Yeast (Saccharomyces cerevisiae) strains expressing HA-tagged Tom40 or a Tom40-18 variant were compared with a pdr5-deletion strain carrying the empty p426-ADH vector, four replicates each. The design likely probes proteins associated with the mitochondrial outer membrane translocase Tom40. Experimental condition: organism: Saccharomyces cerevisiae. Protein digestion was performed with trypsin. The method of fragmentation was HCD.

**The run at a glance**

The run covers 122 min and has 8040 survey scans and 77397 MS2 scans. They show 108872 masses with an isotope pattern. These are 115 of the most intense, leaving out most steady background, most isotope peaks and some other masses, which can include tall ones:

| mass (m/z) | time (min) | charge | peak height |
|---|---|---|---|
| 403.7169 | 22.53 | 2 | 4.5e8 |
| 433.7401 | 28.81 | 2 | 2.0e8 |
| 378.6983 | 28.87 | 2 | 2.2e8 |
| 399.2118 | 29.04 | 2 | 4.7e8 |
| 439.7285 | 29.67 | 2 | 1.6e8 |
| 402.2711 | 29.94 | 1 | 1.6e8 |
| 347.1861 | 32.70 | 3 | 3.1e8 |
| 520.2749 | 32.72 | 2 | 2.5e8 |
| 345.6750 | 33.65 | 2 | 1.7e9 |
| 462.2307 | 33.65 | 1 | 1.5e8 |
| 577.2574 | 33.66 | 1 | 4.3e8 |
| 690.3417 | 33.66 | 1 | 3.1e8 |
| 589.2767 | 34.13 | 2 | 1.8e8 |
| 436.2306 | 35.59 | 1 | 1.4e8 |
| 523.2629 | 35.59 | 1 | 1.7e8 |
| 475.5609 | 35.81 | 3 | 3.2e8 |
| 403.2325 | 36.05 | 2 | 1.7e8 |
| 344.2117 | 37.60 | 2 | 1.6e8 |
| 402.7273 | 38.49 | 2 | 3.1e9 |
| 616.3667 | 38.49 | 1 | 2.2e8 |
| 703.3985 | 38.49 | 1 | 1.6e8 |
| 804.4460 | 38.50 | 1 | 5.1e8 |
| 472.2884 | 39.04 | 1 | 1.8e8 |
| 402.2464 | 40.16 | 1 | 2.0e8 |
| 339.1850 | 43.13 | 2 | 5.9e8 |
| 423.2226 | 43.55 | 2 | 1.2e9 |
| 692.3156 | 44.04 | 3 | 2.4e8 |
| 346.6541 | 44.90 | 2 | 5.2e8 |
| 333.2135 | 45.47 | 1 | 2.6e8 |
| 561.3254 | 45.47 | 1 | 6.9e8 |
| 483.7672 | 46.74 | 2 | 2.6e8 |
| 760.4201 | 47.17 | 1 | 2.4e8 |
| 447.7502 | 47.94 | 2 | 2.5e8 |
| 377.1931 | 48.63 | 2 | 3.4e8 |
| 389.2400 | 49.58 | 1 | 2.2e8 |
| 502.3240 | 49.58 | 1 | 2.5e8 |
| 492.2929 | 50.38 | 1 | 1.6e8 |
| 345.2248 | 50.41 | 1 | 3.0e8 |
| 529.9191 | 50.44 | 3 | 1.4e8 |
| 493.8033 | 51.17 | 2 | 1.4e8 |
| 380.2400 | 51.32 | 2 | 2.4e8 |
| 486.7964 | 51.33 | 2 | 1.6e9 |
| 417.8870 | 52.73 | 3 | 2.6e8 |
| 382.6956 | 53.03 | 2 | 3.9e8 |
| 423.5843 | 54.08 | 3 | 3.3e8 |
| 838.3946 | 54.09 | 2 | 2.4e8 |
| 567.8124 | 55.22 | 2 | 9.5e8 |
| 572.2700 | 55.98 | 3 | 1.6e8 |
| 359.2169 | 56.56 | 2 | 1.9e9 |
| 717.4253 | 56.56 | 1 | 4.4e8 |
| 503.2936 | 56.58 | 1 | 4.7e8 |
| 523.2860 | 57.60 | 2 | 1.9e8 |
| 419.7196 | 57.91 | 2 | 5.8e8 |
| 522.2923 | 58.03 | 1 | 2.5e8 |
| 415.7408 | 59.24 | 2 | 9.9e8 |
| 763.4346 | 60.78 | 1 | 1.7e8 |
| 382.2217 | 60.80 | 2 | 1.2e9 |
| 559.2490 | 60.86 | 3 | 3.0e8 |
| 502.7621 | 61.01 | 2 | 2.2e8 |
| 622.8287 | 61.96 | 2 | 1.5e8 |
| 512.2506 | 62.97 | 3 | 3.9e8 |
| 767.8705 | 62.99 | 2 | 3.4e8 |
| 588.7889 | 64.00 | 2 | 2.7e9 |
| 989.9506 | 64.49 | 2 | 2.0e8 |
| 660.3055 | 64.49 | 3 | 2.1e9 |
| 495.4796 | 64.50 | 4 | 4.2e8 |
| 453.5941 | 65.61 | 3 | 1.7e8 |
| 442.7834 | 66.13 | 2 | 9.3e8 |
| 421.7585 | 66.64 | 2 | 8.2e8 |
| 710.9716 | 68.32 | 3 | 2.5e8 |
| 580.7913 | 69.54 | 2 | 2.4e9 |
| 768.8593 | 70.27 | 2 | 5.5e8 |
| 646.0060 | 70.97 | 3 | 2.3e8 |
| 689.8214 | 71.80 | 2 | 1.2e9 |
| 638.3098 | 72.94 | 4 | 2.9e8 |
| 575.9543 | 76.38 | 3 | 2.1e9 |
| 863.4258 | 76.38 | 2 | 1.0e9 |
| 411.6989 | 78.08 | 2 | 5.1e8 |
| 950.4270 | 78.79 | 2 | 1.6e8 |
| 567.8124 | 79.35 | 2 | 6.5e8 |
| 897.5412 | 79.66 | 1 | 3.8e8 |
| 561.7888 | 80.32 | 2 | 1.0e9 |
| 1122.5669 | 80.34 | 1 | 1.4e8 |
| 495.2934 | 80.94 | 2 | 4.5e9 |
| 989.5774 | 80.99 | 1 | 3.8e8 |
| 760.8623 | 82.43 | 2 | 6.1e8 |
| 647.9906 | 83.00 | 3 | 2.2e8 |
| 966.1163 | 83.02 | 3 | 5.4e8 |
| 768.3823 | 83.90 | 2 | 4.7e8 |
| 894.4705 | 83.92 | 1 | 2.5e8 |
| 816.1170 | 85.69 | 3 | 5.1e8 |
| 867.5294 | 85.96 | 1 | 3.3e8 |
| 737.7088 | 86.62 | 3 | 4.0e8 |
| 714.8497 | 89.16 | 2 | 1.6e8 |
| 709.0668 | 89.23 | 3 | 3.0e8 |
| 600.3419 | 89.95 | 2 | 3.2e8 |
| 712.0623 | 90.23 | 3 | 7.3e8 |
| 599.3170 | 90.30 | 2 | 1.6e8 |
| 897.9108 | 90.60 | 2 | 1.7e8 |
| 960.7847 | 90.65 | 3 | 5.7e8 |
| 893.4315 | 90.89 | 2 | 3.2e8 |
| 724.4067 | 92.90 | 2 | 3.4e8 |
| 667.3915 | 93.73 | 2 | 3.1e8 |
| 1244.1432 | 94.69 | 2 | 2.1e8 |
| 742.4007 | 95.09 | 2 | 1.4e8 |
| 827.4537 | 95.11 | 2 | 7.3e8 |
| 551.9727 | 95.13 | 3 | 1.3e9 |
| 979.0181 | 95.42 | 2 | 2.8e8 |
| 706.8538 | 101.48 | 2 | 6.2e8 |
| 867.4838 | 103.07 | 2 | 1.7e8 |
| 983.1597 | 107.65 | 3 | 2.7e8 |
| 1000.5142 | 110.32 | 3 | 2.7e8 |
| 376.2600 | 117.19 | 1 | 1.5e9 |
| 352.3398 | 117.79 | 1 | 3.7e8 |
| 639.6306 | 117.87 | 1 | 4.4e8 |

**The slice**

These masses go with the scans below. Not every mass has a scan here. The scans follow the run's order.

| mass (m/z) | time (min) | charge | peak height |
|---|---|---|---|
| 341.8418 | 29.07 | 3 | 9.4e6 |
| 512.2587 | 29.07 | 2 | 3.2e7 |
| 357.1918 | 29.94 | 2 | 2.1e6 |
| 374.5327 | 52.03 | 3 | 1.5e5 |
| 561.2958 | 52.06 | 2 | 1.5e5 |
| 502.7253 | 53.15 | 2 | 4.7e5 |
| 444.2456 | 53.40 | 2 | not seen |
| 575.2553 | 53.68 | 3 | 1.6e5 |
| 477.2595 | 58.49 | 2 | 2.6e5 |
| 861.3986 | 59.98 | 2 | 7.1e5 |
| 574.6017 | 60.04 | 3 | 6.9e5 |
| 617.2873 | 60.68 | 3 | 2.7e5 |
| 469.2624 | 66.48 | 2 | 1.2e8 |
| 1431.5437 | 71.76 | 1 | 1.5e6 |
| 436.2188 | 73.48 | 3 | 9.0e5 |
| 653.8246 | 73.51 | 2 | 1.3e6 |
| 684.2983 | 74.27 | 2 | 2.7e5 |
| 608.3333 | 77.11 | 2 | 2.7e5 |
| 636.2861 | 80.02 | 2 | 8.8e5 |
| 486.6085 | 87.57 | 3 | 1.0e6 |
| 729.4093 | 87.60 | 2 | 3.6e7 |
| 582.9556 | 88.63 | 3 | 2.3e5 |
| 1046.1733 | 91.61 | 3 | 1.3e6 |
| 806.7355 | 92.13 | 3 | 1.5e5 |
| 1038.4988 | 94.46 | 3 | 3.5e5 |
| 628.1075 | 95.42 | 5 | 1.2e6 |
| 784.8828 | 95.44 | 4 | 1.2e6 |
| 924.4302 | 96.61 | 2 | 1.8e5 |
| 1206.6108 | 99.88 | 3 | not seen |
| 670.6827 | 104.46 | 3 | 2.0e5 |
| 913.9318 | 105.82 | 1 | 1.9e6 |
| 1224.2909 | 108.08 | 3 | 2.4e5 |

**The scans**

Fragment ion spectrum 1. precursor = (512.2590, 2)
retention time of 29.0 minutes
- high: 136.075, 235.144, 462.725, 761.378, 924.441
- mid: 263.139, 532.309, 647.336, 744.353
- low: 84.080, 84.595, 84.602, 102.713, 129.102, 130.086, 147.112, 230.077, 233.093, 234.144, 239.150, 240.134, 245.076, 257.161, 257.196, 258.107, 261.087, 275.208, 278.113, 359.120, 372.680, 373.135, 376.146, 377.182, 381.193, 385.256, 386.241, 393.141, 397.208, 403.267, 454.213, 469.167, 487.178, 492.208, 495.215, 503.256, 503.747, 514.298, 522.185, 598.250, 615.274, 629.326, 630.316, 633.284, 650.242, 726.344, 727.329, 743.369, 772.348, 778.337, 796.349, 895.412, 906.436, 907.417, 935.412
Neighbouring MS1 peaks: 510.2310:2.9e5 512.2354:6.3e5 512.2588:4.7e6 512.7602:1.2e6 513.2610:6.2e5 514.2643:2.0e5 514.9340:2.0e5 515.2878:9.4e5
Ranking: {"VYNDEQKK": "99%"}
Assigned peaks: 84.080 is imm. K-17, 129.102 is y1-18, 130.086 is y1-17, 136.075 is imm. Y, 147.112 is y1, 230.077 is int. ND, 235.144 is a2, 245.076 is int. DE, 257.161 is int. QK, 257.196 is y2-18, 258.107 is int. EQ, 263.139 is b2, 275.208 is y2, 278.113 is int. YN, 359.120 is int. NDE, 372.680 is y6-17(2+), 373.135 is int. DEQ, 377.182 is b3, 381.193 is y6(2+), 385.256 is y3-18, 386.241 is y3-17, 393.141 is int. YND, 403.267 is y3, 454.213 is y7-17(2+), 462.725 is y7(2+), 487.178 is int. NDEQ, 492.208 is b4, 503.256 is p-18(2+), 503.747 is p-17(2+), 514.298 is y4-18, 522.185 is int. YNDE, 532.309 is y4, 629.326 is y5-18, 647.336 is y5, 743.369 is y6-18, 744.353 is y6-17, 761.378 is y6, 906.436 is y7-18, 907.417 is y7-17, 924.441 is y7

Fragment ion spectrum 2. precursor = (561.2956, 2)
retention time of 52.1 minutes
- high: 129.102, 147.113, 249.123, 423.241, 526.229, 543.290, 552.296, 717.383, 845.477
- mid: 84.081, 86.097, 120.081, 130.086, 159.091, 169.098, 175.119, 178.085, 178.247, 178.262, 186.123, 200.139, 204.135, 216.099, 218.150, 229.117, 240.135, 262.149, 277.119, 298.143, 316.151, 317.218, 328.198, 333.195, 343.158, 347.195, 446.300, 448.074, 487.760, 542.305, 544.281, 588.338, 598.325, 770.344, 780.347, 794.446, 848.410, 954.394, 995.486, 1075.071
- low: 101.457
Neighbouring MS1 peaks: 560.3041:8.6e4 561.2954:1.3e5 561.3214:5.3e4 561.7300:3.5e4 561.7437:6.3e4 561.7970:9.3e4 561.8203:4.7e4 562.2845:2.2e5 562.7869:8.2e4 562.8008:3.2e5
Ranking: {"FEKEAAELGK": "99%"}
Assigned peaks: 84.081 is imm. K-17, 86.097 is imm. L/I, 120.081 is imm. F, 129.102 is y1-18, 130.086 is y1-17, 147.113 is y1, 186.123 is y2-18, 204.135 is y2, 249.123 is a2, 277.119 is b2, 317.218 is y3, 423.241 is y8(2+), 487.760 is y9(2+), 552.296 is p-18(2+), 588.338 is y6, 717.383 is y7, 845.477 is y8

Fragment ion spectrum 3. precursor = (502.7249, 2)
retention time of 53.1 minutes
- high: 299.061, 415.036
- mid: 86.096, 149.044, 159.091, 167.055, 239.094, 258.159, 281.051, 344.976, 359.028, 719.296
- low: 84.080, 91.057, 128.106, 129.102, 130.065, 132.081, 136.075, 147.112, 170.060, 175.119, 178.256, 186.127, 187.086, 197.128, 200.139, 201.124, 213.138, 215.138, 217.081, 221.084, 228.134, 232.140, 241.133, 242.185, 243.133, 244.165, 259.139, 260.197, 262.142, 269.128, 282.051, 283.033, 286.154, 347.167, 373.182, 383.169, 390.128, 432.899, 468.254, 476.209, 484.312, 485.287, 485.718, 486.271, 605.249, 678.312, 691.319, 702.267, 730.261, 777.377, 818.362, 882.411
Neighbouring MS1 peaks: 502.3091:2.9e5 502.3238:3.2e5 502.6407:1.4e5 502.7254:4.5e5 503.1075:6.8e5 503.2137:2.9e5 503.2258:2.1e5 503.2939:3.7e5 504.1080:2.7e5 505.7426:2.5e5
Ranking: {"WVNEEDGR": "99%"}
Assigned peaks: 159.091 is imm. W, 175.119 is y1, 232.140 is y2, 258.159 is a2, 286.154 is b2, 347.167 is y3, 383.169 is b3-17, 476.209 is y4, 605.249 is y5, 702.267 is y6-17, 719.296 is y6, 818.362 is y7

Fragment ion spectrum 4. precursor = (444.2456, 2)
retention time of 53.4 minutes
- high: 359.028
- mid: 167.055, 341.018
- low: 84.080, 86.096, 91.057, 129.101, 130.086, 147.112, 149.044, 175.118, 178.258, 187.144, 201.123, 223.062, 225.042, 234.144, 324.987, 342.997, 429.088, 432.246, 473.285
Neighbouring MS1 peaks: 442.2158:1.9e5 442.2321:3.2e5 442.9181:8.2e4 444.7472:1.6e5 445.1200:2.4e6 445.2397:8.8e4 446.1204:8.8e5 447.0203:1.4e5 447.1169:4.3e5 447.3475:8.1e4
Ranking: {"INDLPTSK": "90%"}
Assigned peaks: 84.080 is imm. K-17, 86.096 is imm. L/I, 129.101 is y1-18, 130.086 is y1-17, 147.112 is y1, 234.144 is y2, 432.246 is y4

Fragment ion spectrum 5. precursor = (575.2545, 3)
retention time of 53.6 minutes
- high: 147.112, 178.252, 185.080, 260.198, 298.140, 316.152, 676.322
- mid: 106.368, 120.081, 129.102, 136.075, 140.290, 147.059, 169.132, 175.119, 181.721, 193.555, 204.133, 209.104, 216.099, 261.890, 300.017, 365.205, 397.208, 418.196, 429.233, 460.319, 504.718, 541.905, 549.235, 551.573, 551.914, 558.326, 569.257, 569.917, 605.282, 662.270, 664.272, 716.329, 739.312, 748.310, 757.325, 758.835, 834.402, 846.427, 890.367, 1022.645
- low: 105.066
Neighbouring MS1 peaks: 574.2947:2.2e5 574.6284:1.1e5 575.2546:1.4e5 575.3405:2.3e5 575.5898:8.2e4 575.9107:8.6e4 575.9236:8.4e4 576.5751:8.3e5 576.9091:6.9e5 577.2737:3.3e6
Ranking: {"AHRPEQDC[+71.0371]FGDSYK": "90%"}
Assigned peaks: 120.081 is imm. F, 129.102 is y1-18, 136.075 is imm. Y, 147.112 is y1, 209.104 is b2, 365.205 is b3, 397.208 is y3, 504.718 is b8(2+), 551.573 is y13(3+), 569.257 is y5, 664.272 is b11(2+), 716.329 is y6, 834.402 is b7, 890.367 is y7

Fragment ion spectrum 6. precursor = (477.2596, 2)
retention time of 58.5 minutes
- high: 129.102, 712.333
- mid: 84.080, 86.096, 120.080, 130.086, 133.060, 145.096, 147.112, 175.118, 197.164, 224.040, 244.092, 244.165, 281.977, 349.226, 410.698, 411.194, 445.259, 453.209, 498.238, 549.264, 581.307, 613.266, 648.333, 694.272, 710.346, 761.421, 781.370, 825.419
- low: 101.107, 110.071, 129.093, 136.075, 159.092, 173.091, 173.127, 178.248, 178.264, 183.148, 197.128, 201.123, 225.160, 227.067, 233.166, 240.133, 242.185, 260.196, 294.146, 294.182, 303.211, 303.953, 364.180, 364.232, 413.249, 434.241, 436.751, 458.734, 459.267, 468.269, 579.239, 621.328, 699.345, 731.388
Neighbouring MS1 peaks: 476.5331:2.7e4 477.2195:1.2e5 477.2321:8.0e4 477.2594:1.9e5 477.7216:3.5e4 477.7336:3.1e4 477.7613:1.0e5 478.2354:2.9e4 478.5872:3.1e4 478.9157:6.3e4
Ranking: {"KIVDGFM[+15.9949]K": "99%"}
Assigned peaks: 84.080 is imm. K-17, 86.096 is imm. L/I, 101.107 is a1, 120.080 is imm. F, 129.102 is y1-18, 130.086 is y1-17, 147.112 is y1, 225.160 is b2-17, 242.185 is b2, 294.146 is y2, 434.241 is y4-64, 445.259 is p-64(2+), 498.238 is y4, 549.264 is y5-64, 613.266 is y5, 648.333 is y6-64, 712.333 is y6, 761.421 is y7-64, 825.419 is y7

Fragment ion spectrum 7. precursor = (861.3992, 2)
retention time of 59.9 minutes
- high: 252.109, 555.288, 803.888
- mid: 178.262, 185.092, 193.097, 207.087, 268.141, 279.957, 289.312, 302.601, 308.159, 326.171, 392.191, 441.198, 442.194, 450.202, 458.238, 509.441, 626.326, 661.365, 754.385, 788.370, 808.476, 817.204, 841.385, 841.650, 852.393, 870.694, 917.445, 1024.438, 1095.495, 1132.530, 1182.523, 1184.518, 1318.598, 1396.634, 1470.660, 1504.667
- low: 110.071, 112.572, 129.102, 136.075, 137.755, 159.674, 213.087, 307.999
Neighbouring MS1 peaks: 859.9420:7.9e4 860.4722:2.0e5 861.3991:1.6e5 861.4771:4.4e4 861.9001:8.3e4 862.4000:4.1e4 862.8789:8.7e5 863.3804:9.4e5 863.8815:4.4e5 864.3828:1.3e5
Ranking: {"DPLDVSASKTEEC[+71.0371]EK": "90%"}
Assigned peaks: 129.102 is y1-18, 185.092 is a2, 213.087 is b2, 308.159 is b3-18, 326.171 is b3, 441.198 is b4, 450.202 is y3, 803.888 is y14(2+), 852.393 is p-18(2+), 1095.495 is y9, 1182.523 is y10, 1396.634 is y12

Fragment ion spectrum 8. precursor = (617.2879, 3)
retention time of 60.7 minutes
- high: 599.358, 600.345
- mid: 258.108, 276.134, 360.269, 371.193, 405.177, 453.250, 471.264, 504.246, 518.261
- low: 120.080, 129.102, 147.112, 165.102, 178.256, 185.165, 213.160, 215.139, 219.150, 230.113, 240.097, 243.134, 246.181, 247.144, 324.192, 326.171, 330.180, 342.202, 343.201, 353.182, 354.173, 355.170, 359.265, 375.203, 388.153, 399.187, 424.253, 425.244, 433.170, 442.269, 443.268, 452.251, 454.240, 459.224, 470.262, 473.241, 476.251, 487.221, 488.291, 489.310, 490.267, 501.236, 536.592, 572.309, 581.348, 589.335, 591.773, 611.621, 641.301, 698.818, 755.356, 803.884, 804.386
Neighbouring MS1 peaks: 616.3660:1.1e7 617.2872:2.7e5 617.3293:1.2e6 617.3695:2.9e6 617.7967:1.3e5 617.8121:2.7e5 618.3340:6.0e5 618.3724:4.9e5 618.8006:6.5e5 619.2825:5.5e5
Ranking: {"QDPLDVSASKTEEC[+71.0371]EK": "65%"}
Assigned peaks: 129.102 is y1-18, 147.112 is y1, 405.177 is y6(2+), 433.170 is y3-17, 591.773 is y10(2+), 611.621 is p-17(3+), 641.301 is y11(2+), 698.818 is y12(2+), 755.356 is b7, 803.884 is y14(2+), 804.386 is y14(2+)+i

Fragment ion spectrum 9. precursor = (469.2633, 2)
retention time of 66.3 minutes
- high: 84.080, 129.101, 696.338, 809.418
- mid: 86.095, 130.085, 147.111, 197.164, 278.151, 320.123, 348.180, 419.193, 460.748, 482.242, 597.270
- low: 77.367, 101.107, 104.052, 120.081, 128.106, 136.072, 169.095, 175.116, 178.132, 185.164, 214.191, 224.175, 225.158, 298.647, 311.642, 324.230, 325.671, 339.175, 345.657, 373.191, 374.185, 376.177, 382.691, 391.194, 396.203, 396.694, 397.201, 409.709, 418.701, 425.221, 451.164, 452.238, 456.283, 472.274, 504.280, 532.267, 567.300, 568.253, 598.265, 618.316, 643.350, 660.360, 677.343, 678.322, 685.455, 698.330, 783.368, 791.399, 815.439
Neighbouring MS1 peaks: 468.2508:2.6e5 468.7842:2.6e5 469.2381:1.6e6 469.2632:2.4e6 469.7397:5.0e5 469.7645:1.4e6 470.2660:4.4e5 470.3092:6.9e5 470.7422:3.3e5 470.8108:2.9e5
Compared with scan 6, the neutral mass is about 15.99 Da lighter. Recurring here: that scan's y1. Shifted by that mass: that scan's y2 to 278.151, y4 to 482.242, y5 to 597.270, y6 to 696.338, y7 to 809.418.
Ranking: {"KIVDGFMK": "99%"}
Assigned peaks: 84.080 is imm. K-17, 86.095 is imm. L/I, 101.107 is a1, 104.052 is imm. M, 120.081 is imm. F, 129.101 is y1-18, 130.085 is y1-17, 147.111 is y1, 214.191 is a2, 224.175 is b2-18, 225.158 is b2-17, 278.151 is y2, 320.123 is int. DGF, 324.230 is b3-17, 396.203 is b7(2+), 396.694 is y7-17(2+), 419.193 is int. VDGF, 425.221 is y3, 451.164 is int. DGFM, 456.283 is b4, 460.748 is p-17(2+), 482.242 is y4, 597.270 is y5, 643.350 is b6-17, 660.360 is b6, 678.322 is y6-18, 696.338 is y6, 791.399 is b7, 809.418 is y7

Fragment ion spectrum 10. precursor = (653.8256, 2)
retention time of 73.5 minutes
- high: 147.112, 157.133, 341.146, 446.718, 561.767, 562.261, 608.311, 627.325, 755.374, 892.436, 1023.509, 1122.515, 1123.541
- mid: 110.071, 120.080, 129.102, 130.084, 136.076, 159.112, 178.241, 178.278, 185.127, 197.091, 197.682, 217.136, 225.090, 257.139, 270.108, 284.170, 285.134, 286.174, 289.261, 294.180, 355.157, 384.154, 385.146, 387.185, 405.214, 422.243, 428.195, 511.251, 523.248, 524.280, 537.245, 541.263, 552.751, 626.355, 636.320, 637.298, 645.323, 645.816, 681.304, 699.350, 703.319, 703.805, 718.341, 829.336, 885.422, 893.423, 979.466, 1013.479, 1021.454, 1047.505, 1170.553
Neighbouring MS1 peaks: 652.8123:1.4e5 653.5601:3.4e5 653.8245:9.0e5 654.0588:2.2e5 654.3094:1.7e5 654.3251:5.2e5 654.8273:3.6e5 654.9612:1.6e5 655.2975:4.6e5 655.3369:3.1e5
Ranking: {"AITEHFADQFK": "99%"}
Assigned peaks: 110.071 is imm. H, 120.080 is imm. F, 129.102 is y1-18, 130.084 is y1-17, 147.112 is y1, 157.133 is a2, 185.127 is b2, 257.139 is int. HF-28, 285.134 is int. HF, 286.174 is b3, 294.180 is y2, 405.214 is y3-17, 422.243 is y3, 446.718 is y7(2+), 552.751 is y9-18(2+), 561.767 is y9(2+), 608.311 is y5, 645.323 is p-17(2+), 699.350 is b6, 755.374 is y6, 885.422 is b8, 892.436 is y7, 1013.479 is b9, 1021.454 is y8, 1122.515 is y9

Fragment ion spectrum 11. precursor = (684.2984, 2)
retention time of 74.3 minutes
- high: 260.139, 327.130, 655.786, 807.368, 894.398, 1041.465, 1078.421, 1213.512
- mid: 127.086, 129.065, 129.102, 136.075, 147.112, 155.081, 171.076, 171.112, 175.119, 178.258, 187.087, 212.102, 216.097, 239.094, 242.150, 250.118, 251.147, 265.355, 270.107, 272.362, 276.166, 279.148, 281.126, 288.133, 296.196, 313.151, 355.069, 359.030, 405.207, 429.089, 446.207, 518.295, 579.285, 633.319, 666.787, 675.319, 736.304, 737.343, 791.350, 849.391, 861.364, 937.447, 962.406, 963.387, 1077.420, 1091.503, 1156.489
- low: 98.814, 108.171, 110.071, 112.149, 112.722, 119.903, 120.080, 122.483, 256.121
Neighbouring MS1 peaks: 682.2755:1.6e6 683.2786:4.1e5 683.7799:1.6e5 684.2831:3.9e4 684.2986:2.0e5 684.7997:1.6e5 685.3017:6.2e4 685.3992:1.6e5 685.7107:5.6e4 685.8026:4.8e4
Ranking: {"GPGDFSC[+71.0371]DLETR": "90%"}
Assigned peaks: 120.080 is imm. F, 127.086 is a2, 155.081 is b2, 175.119 is y1, 212.102 is b3, 270.107 is int. PGD, 276.166 is y2, 327.130 is b4, 405.207 is y3, 518.295 is y4, 633.319 is y5, 655.786 is y11(2+), 807.368 is y6, 894.398 is y7, 963.387 is b9, 1041.465 is y8, 1156.489 is y9, 1213.512 is y10

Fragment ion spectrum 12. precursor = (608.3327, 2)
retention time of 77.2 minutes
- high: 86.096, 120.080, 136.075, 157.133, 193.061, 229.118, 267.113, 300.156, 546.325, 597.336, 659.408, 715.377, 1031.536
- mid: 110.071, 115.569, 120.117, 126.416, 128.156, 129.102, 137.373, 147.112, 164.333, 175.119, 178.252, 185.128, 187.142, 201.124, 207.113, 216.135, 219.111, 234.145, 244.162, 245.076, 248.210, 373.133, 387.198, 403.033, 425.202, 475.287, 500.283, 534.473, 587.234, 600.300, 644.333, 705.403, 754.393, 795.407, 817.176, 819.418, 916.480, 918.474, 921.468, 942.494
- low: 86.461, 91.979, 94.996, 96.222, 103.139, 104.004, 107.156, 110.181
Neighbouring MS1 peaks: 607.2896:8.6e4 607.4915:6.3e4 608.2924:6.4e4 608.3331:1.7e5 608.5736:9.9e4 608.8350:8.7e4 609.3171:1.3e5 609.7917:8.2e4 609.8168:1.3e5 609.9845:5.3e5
Ranking: {"AIDEQIAAAVSK": "99%"}
Assigned peaks: 86.096 is imm. L/I, 129.102 is y1-18, 147.112 is y1, 157.133 is a2, 185.128 is b2, 216.135 is y2-18, 234.145 is y2, 300.156 is b3, 373.133 is int. DEQ, 475.287 is y5, 546.325 is y6, 659.408 is y7, 1031.536 is y10

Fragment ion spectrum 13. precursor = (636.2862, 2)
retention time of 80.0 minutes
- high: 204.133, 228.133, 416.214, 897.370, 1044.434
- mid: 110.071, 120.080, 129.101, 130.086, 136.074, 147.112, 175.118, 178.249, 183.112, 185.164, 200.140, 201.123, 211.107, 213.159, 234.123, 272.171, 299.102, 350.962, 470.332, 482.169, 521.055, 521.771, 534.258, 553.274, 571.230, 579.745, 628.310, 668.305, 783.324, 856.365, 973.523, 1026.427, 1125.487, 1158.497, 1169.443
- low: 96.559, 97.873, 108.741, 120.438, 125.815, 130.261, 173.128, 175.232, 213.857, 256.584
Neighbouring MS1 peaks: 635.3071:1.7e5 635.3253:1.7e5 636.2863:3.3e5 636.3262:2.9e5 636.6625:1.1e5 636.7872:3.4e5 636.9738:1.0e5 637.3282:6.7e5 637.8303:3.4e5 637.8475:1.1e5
Ranking: {"LNFNDDHPDGK": "99%"}
Assigned peaks: 110.071 is imm. H, 120.080 is imm. F, 129.101 is y1-18, 130.086 is y1-17, 147.112 is y1, 200.140 is a2, 204.133 is y2, 211.107 is b2-17, 228.133 is b2, 416.214 is y4, 553.274 is y5, 571.230 is y10-17(2+), 579.745 is y10(2+), 668.305 is y6, 783.324 is y7, 856.365 is b7, 897.370 is y8, 1026.427 is y9-18, 1044.434 is y9, 1158.497 is y10

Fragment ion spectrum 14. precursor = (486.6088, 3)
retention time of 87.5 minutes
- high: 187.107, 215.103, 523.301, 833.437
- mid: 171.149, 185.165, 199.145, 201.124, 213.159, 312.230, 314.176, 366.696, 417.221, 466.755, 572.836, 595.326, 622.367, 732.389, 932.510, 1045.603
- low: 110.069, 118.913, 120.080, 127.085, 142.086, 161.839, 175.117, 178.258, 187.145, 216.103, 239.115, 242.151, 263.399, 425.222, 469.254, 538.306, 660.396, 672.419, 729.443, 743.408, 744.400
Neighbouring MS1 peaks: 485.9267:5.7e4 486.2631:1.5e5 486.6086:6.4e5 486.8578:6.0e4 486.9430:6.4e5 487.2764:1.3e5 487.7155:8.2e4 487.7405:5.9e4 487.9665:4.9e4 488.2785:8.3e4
Ranking: {"DVVVLVTHGIYSR": "99%"}
Assigned peaks: 110.069 is imm. H, 175.117 is y1, 187.107 is a2, 199.145 is int. VV, 201.124 is int. VT, 215.103 is b2, 239.115 is int. TH, 312.230 is int. VVL, 314.176 is b3, 366.696 is y6(2+), 417.221 is y7(2+), 425.222 is y3, 466.755 is y8(2+), 523.301 is y9(2+), 538.306 is y4, 572.836 is y10(2+), 595.326 is y5, 622.367 is y11(2+), 732.389 is y6, 833.437 is y7, 932.510 is y8, 1045.603 is y9

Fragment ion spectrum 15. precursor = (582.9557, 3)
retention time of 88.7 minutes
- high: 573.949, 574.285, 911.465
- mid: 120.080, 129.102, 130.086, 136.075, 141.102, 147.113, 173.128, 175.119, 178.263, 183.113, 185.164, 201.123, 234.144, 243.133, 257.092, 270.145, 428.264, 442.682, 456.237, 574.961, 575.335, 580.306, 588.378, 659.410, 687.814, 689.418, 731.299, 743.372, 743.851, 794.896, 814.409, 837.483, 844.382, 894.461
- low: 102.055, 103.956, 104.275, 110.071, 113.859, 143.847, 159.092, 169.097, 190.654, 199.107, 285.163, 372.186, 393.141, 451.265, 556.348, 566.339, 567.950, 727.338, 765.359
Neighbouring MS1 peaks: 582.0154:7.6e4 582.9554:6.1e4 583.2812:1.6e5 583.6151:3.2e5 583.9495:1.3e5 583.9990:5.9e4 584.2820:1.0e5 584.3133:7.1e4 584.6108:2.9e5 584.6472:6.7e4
Ranking: {"MKNDYLAPAYEYLR": "99%"}
Assigned peaks: 102.055 is imm. E, 136.075 is imm. Y, 175.119 is y1, 372.186 is y5(2+), 393.141 is int. NDY, 451.265 is y3, 456.237 is y7(2+), 580.306 is y4, 743.372 is y5, 765.359 is b6, 814.409 is y6, 911.465 is y7

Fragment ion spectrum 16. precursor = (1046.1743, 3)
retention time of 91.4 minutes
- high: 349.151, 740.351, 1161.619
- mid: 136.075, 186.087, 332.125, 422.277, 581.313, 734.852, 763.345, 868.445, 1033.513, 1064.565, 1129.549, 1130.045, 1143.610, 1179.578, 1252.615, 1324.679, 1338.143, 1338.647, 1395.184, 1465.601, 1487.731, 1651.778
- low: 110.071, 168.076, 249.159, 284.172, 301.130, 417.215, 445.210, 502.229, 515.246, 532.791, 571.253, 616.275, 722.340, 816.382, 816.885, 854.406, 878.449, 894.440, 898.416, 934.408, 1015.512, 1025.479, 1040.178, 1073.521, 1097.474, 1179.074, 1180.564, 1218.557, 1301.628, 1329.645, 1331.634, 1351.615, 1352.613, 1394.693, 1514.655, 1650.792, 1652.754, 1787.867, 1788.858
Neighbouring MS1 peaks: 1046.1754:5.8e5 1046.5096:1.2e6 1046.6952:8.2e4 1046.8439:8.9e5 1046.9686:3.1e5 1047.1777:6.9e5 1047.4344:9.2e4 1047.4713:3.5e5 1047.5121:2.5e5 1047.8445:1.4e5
Ranking: {"QGYLGNFVNNEIHYYYPPVKPQGC[+71.0371]HK": "90%"}
Assigned peaks: 110.071 is imm. H, 136.075 is imm. Y, 168.076 is b2-18, 186.087 is b2, 284.172 is y2, 301.130 is int. HY, 332.125 is b3-17, 349.151 is b3, 422.277 is int. PPVK, 445.210 is b4-17, 502.229 is b5-17, 515.246 is y4, 532.791 is y9(2+), 581.313 is y10(2+), 616.275 is b6-17, 734.852 is b13-18(2+), 740.351 is y6, 763.345 is b7-17, 816.382 is b14-18(2+), 816.885 is b14-17(2+), 868.445 is y7, 894.440 is y14(2+), 898.416 is b15-17(2+), 1015.512 is y16(2+), 1040.178 is p-18(3+), 1064.565 is y9, 1129.549 is y18(2+), 1130.045 is y18(2+)+i, 1161.619 is y10, 1179.074 is y19(2+), 1179.578 is y19(2+)+i, 1218.557 is b11-18, 1252.615 is y20(2+), 1324.679 is y11, 1329.645 is y22-17(2+), 1331.634 is b12-18, 1338.143 is y22(2+), 1338.647 is y22(2+)+i, 1394.693 is y23(2+), 1395.184 is y23(2+)+i, 1487.731 is y12, 1650.792 is y13, 1787.867 is y14, 1788.858 is y14+i

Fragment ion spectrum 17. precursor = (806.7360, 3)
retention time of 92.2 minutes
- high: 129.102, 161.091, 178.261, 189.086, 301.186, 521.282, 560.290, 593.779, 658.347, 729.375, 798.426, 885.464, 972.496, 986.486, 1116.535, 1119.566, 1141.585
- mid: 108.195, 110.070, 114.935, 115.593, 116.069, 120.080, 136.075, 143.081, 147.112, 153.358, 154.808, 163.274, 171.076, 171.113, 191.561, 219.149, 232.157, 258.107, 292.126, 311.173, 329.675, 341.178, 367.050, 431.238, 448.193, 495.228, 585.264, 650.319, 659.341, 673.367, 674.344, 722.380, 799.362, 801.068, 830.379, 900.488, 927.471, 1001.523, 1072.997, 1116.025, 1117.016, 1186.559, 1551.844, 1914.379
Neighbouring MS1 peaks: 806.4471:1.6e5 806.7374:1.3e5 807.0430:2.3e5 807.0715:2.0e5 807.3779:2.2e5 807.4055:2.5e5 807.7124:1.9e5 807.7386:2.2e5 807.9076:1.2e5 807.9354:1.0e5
Ranking: {"KDNHATYQLDLFSGVAHGFAAR": "90%"}
Assigned peaks: 110.070 is imm. H, 120.080 is imm. F, 136.075 is imm. Y, 143.081 is int. AA, 171.076 is b3-17(2+), 171.113 is int. VA, 292.126 is int. YQ, 329.675 is y6(2+), 495.228 is b4, 521.282 is y5, 560.290 is y11(2+), 585.264 is b10-17(2+), 593.779 is b10(2+), 650.319 is b11(2+), 658.347 is y6, 674.344 is y13(2+), 722.380 is y14-17(2+), 729.375 is y7, 801.068 is p-17(3+), 830.379 is b7, 885.464 is y9, 972.496 is y10, 1119.566 is y11, 1186.559 is b10

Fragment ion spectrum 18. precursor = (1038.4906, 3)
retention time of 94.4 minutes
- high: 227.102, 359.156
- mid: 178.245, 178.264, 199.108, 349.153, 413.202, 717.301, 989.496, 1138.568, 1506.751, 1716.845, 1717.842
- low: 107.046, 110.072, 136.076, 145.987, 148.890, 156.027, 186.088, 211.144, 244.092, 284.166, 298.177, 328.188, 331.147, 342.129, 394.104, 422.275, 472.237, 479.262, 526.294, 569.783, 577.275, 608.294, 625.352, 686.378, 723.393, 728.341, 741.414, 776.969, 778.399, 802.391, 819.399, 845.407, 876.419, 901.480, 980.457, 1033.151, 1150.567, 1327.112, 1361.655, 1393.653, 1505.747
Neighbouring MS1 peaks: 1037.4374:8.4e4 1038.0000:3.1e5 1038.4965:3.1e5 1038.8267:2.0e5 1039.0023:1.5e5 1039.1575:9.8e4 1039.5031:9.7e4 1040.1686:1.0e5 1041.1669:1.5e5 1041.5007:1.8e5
Ranking: {"QGYLGNFVNNEIHYYYPPVKPQGC[+47.9847]HK": "35%"}
Assigned peaks: 110.072 is imm. H, 136.076 is imm. Y, 186.088 is b2, 284.166 is y2, 349.153 is b3, 359.156 is y6(2+), 422.275 is int. PPVK, 569.783 is y10(2+), 577.275 is int. IHYY, 717.301 is y6, 845.407 is y7, 1138.568 is y10

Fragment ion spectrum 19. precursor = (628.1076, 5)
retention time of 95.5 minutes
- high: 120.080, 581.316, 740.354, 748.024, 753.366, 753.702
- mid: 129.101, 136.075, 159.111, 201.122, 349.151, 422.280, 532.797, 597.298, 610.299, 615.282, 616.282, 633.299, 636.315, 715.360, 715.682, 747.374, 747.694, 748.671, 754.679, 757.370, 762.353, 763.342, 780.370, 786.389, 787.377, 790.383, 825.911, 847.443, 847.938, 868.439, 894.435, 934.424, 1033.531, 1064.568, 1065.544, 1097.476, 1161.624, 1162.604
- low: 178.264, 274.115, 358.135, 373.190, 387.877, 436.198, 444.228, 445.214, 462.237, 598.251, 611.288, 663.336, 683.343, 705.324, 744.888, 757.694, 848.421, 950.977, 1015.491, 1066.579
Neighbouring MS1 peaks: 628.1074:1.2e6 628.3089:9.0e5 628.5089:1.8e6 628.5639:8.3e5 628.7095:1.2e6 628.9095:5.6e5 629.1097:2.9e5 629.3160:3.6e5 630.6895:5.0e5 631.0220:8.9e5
Same neutral mass as scan 16, at another charge, but 4 min later. Recurring here: scan 16's y6, y7, y9, y9(2+), y10, y10(2+), y14(2+) and y16(2+).
Ranking: {"QGYLGNFVNNEIHYYYPPVKPQGC[+71.0371]HK": "90%"}
Assigned peaks: 120.080 is imm. F, 129.101 is y1-18, 136.075 is imm. Y, 349.151 is b3, 358.135 is int. NNE, 387.877 is y10(3+), 444.228 is b4-18, 445.214 is b4-17, 462.237 is b4, 532.797 is y9(2+), 581.316 is y10(2+), 615.282 is b6-18, 616.282 is b6-17, 633.299 is b6, 715.360 is y17(3+), 740.354 is y6, 753.366 is y18(3+), 753.702 is y18(3+)+i, 762.353 is b7-18, 763.342 is b7-17, 780.370 is b7, 786.389 is y19(3+), 825.911 is y13(2+), 868.439 is y7, 894.435 is y14(2+), 950.977 is y15(2+), 1015.491 is y16(2+), 1064.568 is y9, 1161.624 is y10

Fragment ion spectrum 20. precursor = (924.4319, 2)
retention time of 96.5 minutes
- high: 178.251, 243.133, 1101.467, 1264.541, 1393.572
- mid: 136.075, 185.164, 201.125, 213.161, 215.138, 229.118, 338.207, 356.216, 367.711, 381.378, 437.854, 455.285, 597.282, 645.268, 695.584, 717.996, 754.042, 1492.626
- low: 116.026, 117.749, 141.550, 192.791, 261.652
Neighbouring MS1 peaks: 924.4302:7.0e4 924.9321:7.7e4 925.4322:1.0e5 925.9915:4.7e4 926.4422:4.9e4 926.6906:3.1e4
Ranking: {"ELLVEYPEYDC[+71.0371]FTR": "90%"}
Assigned peaks: 136.075 is imm. Y, 185.164 is int. LV-28, 213.161 is int. LV, 215.138 is a2, 229.118 is int. VE, 243.133 is b2, 338.207 is b3-18, 356.216 is b3, 455.285 is b4, 597.282 is y4, 1101.467 is y8, 1264.541 is y9, 1393.572 is y10, 1492.626 is y11

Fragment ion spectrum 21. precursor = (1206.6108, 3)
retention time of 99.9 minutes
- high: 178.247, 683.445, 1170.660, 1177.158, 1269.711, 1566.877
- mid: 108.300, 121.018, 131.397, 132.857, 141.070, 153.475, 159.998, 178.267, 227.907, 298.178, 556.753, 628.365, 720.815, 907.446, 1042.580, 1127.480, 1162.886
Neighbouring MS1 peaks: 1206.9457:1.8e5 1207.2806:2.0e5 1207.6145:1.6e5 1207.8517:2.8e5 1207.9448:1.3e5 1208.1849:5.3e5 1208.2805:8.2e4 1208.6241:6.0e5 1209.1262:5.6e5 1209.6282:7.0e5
Ranking: {"VSGSIAIC[+71.0371]GTDYPGSENMVVPTVVGAGSSQPINVIK": "60%"}
Assigned peaks: 298.178 is int. VPT, 628.365 is b7, 683.445 is y6, 1042.580 is y10, 1170.660 is y12, 1269.711 is y13, 1566.877 is y16

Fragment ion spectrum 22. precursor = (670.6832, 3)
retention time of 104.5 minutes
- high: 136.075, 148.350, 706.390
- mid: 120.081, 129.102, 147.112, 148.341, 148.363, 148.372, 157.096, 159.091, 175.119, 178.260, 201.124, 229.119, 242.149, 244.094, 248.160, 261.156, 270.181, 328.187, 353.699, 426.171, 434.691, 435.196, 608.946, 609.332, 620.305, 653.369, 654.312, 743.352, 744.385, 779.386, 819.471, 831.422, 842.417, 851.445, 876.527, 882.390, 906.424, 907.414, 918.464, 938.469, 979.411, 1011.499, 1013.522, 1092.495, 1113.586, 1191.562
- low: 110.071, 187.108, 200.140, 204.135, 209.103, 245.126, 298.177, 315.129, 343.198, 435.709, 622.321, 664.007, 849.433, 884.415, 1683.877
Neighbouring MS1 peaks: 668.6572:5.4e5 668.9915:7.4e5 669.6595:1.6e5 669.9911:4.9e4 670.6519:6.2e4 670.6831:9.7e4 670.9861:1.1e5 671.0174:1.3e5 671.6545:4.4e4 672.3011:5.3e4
Ranking: {"KPSSDLDYWVLPSFTVR": "99%"}
Assigned peaks: 120.081 is imm. F, 136.075 is imm. Y, 157.096 is b3(2+), 159.091 is imm. W, 175.119 is y1, 298.177 is int. LPS, 353.699 is y6(2+), 609.332 is y5, 706.390 is y6, 743.352 is b7, 819.471 is y7, 849.433 is y14(2+), 906.424 is b8, 918.464 is b16(2+), 1092.495 is b9, 1191.562 is b10

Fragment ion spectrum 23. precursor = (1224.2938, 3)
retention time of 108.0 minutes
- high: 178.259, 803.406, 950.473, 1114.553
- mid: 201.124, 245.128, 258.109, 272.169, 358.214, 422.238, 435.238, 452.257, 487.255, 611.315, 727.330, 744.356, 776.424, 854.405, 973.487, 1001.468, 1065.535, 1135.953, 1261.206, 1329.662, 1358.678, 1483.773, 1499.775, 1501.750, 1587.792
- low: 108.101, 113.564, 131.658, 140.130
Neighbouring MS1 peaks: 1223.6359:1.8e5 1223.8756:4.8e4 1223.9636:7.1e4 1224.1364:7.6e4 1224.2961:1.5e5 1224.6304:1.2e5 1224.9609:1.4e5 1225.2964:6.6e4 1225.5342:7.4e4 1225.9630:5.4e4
Ranking: {"SLNHDSTVFIPFIEGEALISPENGDLVQLSNSVK selected as M+1": "55%"}
Assigned peaks: 201.124 is b2, 258.109 is int. GEA, 358.214 is int. FIP, 487.255 is int. PFIE, 854.405 is b8, 1001.468 is b9, 1114.553 is b10, 1358.678 is b12, 1499.775 is y14

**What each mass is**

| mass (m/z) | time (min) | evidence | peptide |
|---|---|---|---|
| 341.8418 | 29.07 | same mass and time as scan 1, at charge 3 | VYNDEQKK |
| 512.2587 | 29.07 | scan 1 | VYNDEQKK |
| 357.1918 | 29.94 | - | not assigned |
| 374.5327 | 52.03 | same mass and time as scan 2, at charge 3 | FEKEAAELGK |
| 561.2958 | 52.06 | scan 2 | FEKEAAELGK |
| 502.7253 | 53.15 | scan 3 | WVNEEDGR |
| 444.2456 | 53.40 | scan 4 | INDLPTSK |
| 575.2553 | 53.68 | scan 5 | AHRPEQDC[+71.0371]FGDSYK |
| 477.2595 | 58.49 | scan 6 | KIVDGFM[+15.9949]K |
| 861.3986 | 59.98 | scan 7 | DPLDVSASKTEEC[+71.0371]EK |
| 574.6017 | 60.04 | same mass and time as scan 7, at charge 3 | DPLDVSASKTEEC[+71.0371]EK |
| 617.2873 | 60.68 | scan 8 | QDPLDVSASKTEEC[+71.0371]EK (uncertain) |
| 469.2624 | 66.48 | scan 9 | KIVDGFMK |
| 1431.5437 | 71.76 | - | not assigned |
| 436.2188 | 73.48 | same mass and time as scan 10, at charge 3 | AITEHFADQFK |
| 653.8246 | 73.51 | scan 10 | AITEHFADQFK |
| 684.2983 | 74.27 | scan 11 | GPGDFSC[+71.0371]DLETR |
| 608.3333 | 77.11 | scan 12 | AIDEQIAAAVSK |
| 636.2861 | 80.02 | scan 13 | LNFNDDHPDGK |
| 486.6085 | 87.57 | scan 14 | DVVVLVTHGIYSR |
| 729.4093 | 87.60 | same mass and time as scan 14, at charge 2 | DVVVLVTHGIYSR |
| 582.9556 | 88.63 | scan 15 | MKNDYLAPAYEYLR |
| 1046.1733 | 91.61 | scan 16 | QGYLGNFVNNEIHYYYPPVKPQGC[+71.0371]HK |
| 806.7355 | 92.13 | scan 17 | KDNHATYQLDLFSGVAHGFAAR |
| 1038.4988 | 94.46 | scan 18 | QGYLGNFVNNEIHYYYPPVKPQGC[+47.9847]HK (only a guess) |
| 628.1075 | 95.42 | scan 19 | QGYLGNFVNNEIHYYYPPVKPQGC[+71.0371]HK |
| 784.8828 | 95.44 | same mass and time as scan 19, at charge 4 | QGYLGNFVNNEIHYYYPPVKPQGC[+71.0371]HK |
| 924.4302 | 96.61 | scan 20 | ELLVEYPEYDC[+71.0371]FTR |
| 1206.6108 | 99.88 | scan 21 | VSGSIAIC[+71.0371]GTDYPGSENMVVPTVVGAGSSQPINVIK (uncertain) |
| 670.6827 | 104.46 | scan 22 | KPSSDLDYWVLPSFTVR |
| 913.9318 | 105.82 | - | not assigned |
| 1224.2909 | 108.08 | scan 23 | SLNHDSTVFIPFIEGEALISPENGDLVQLSNSVK selected as M+1 (uncertain) |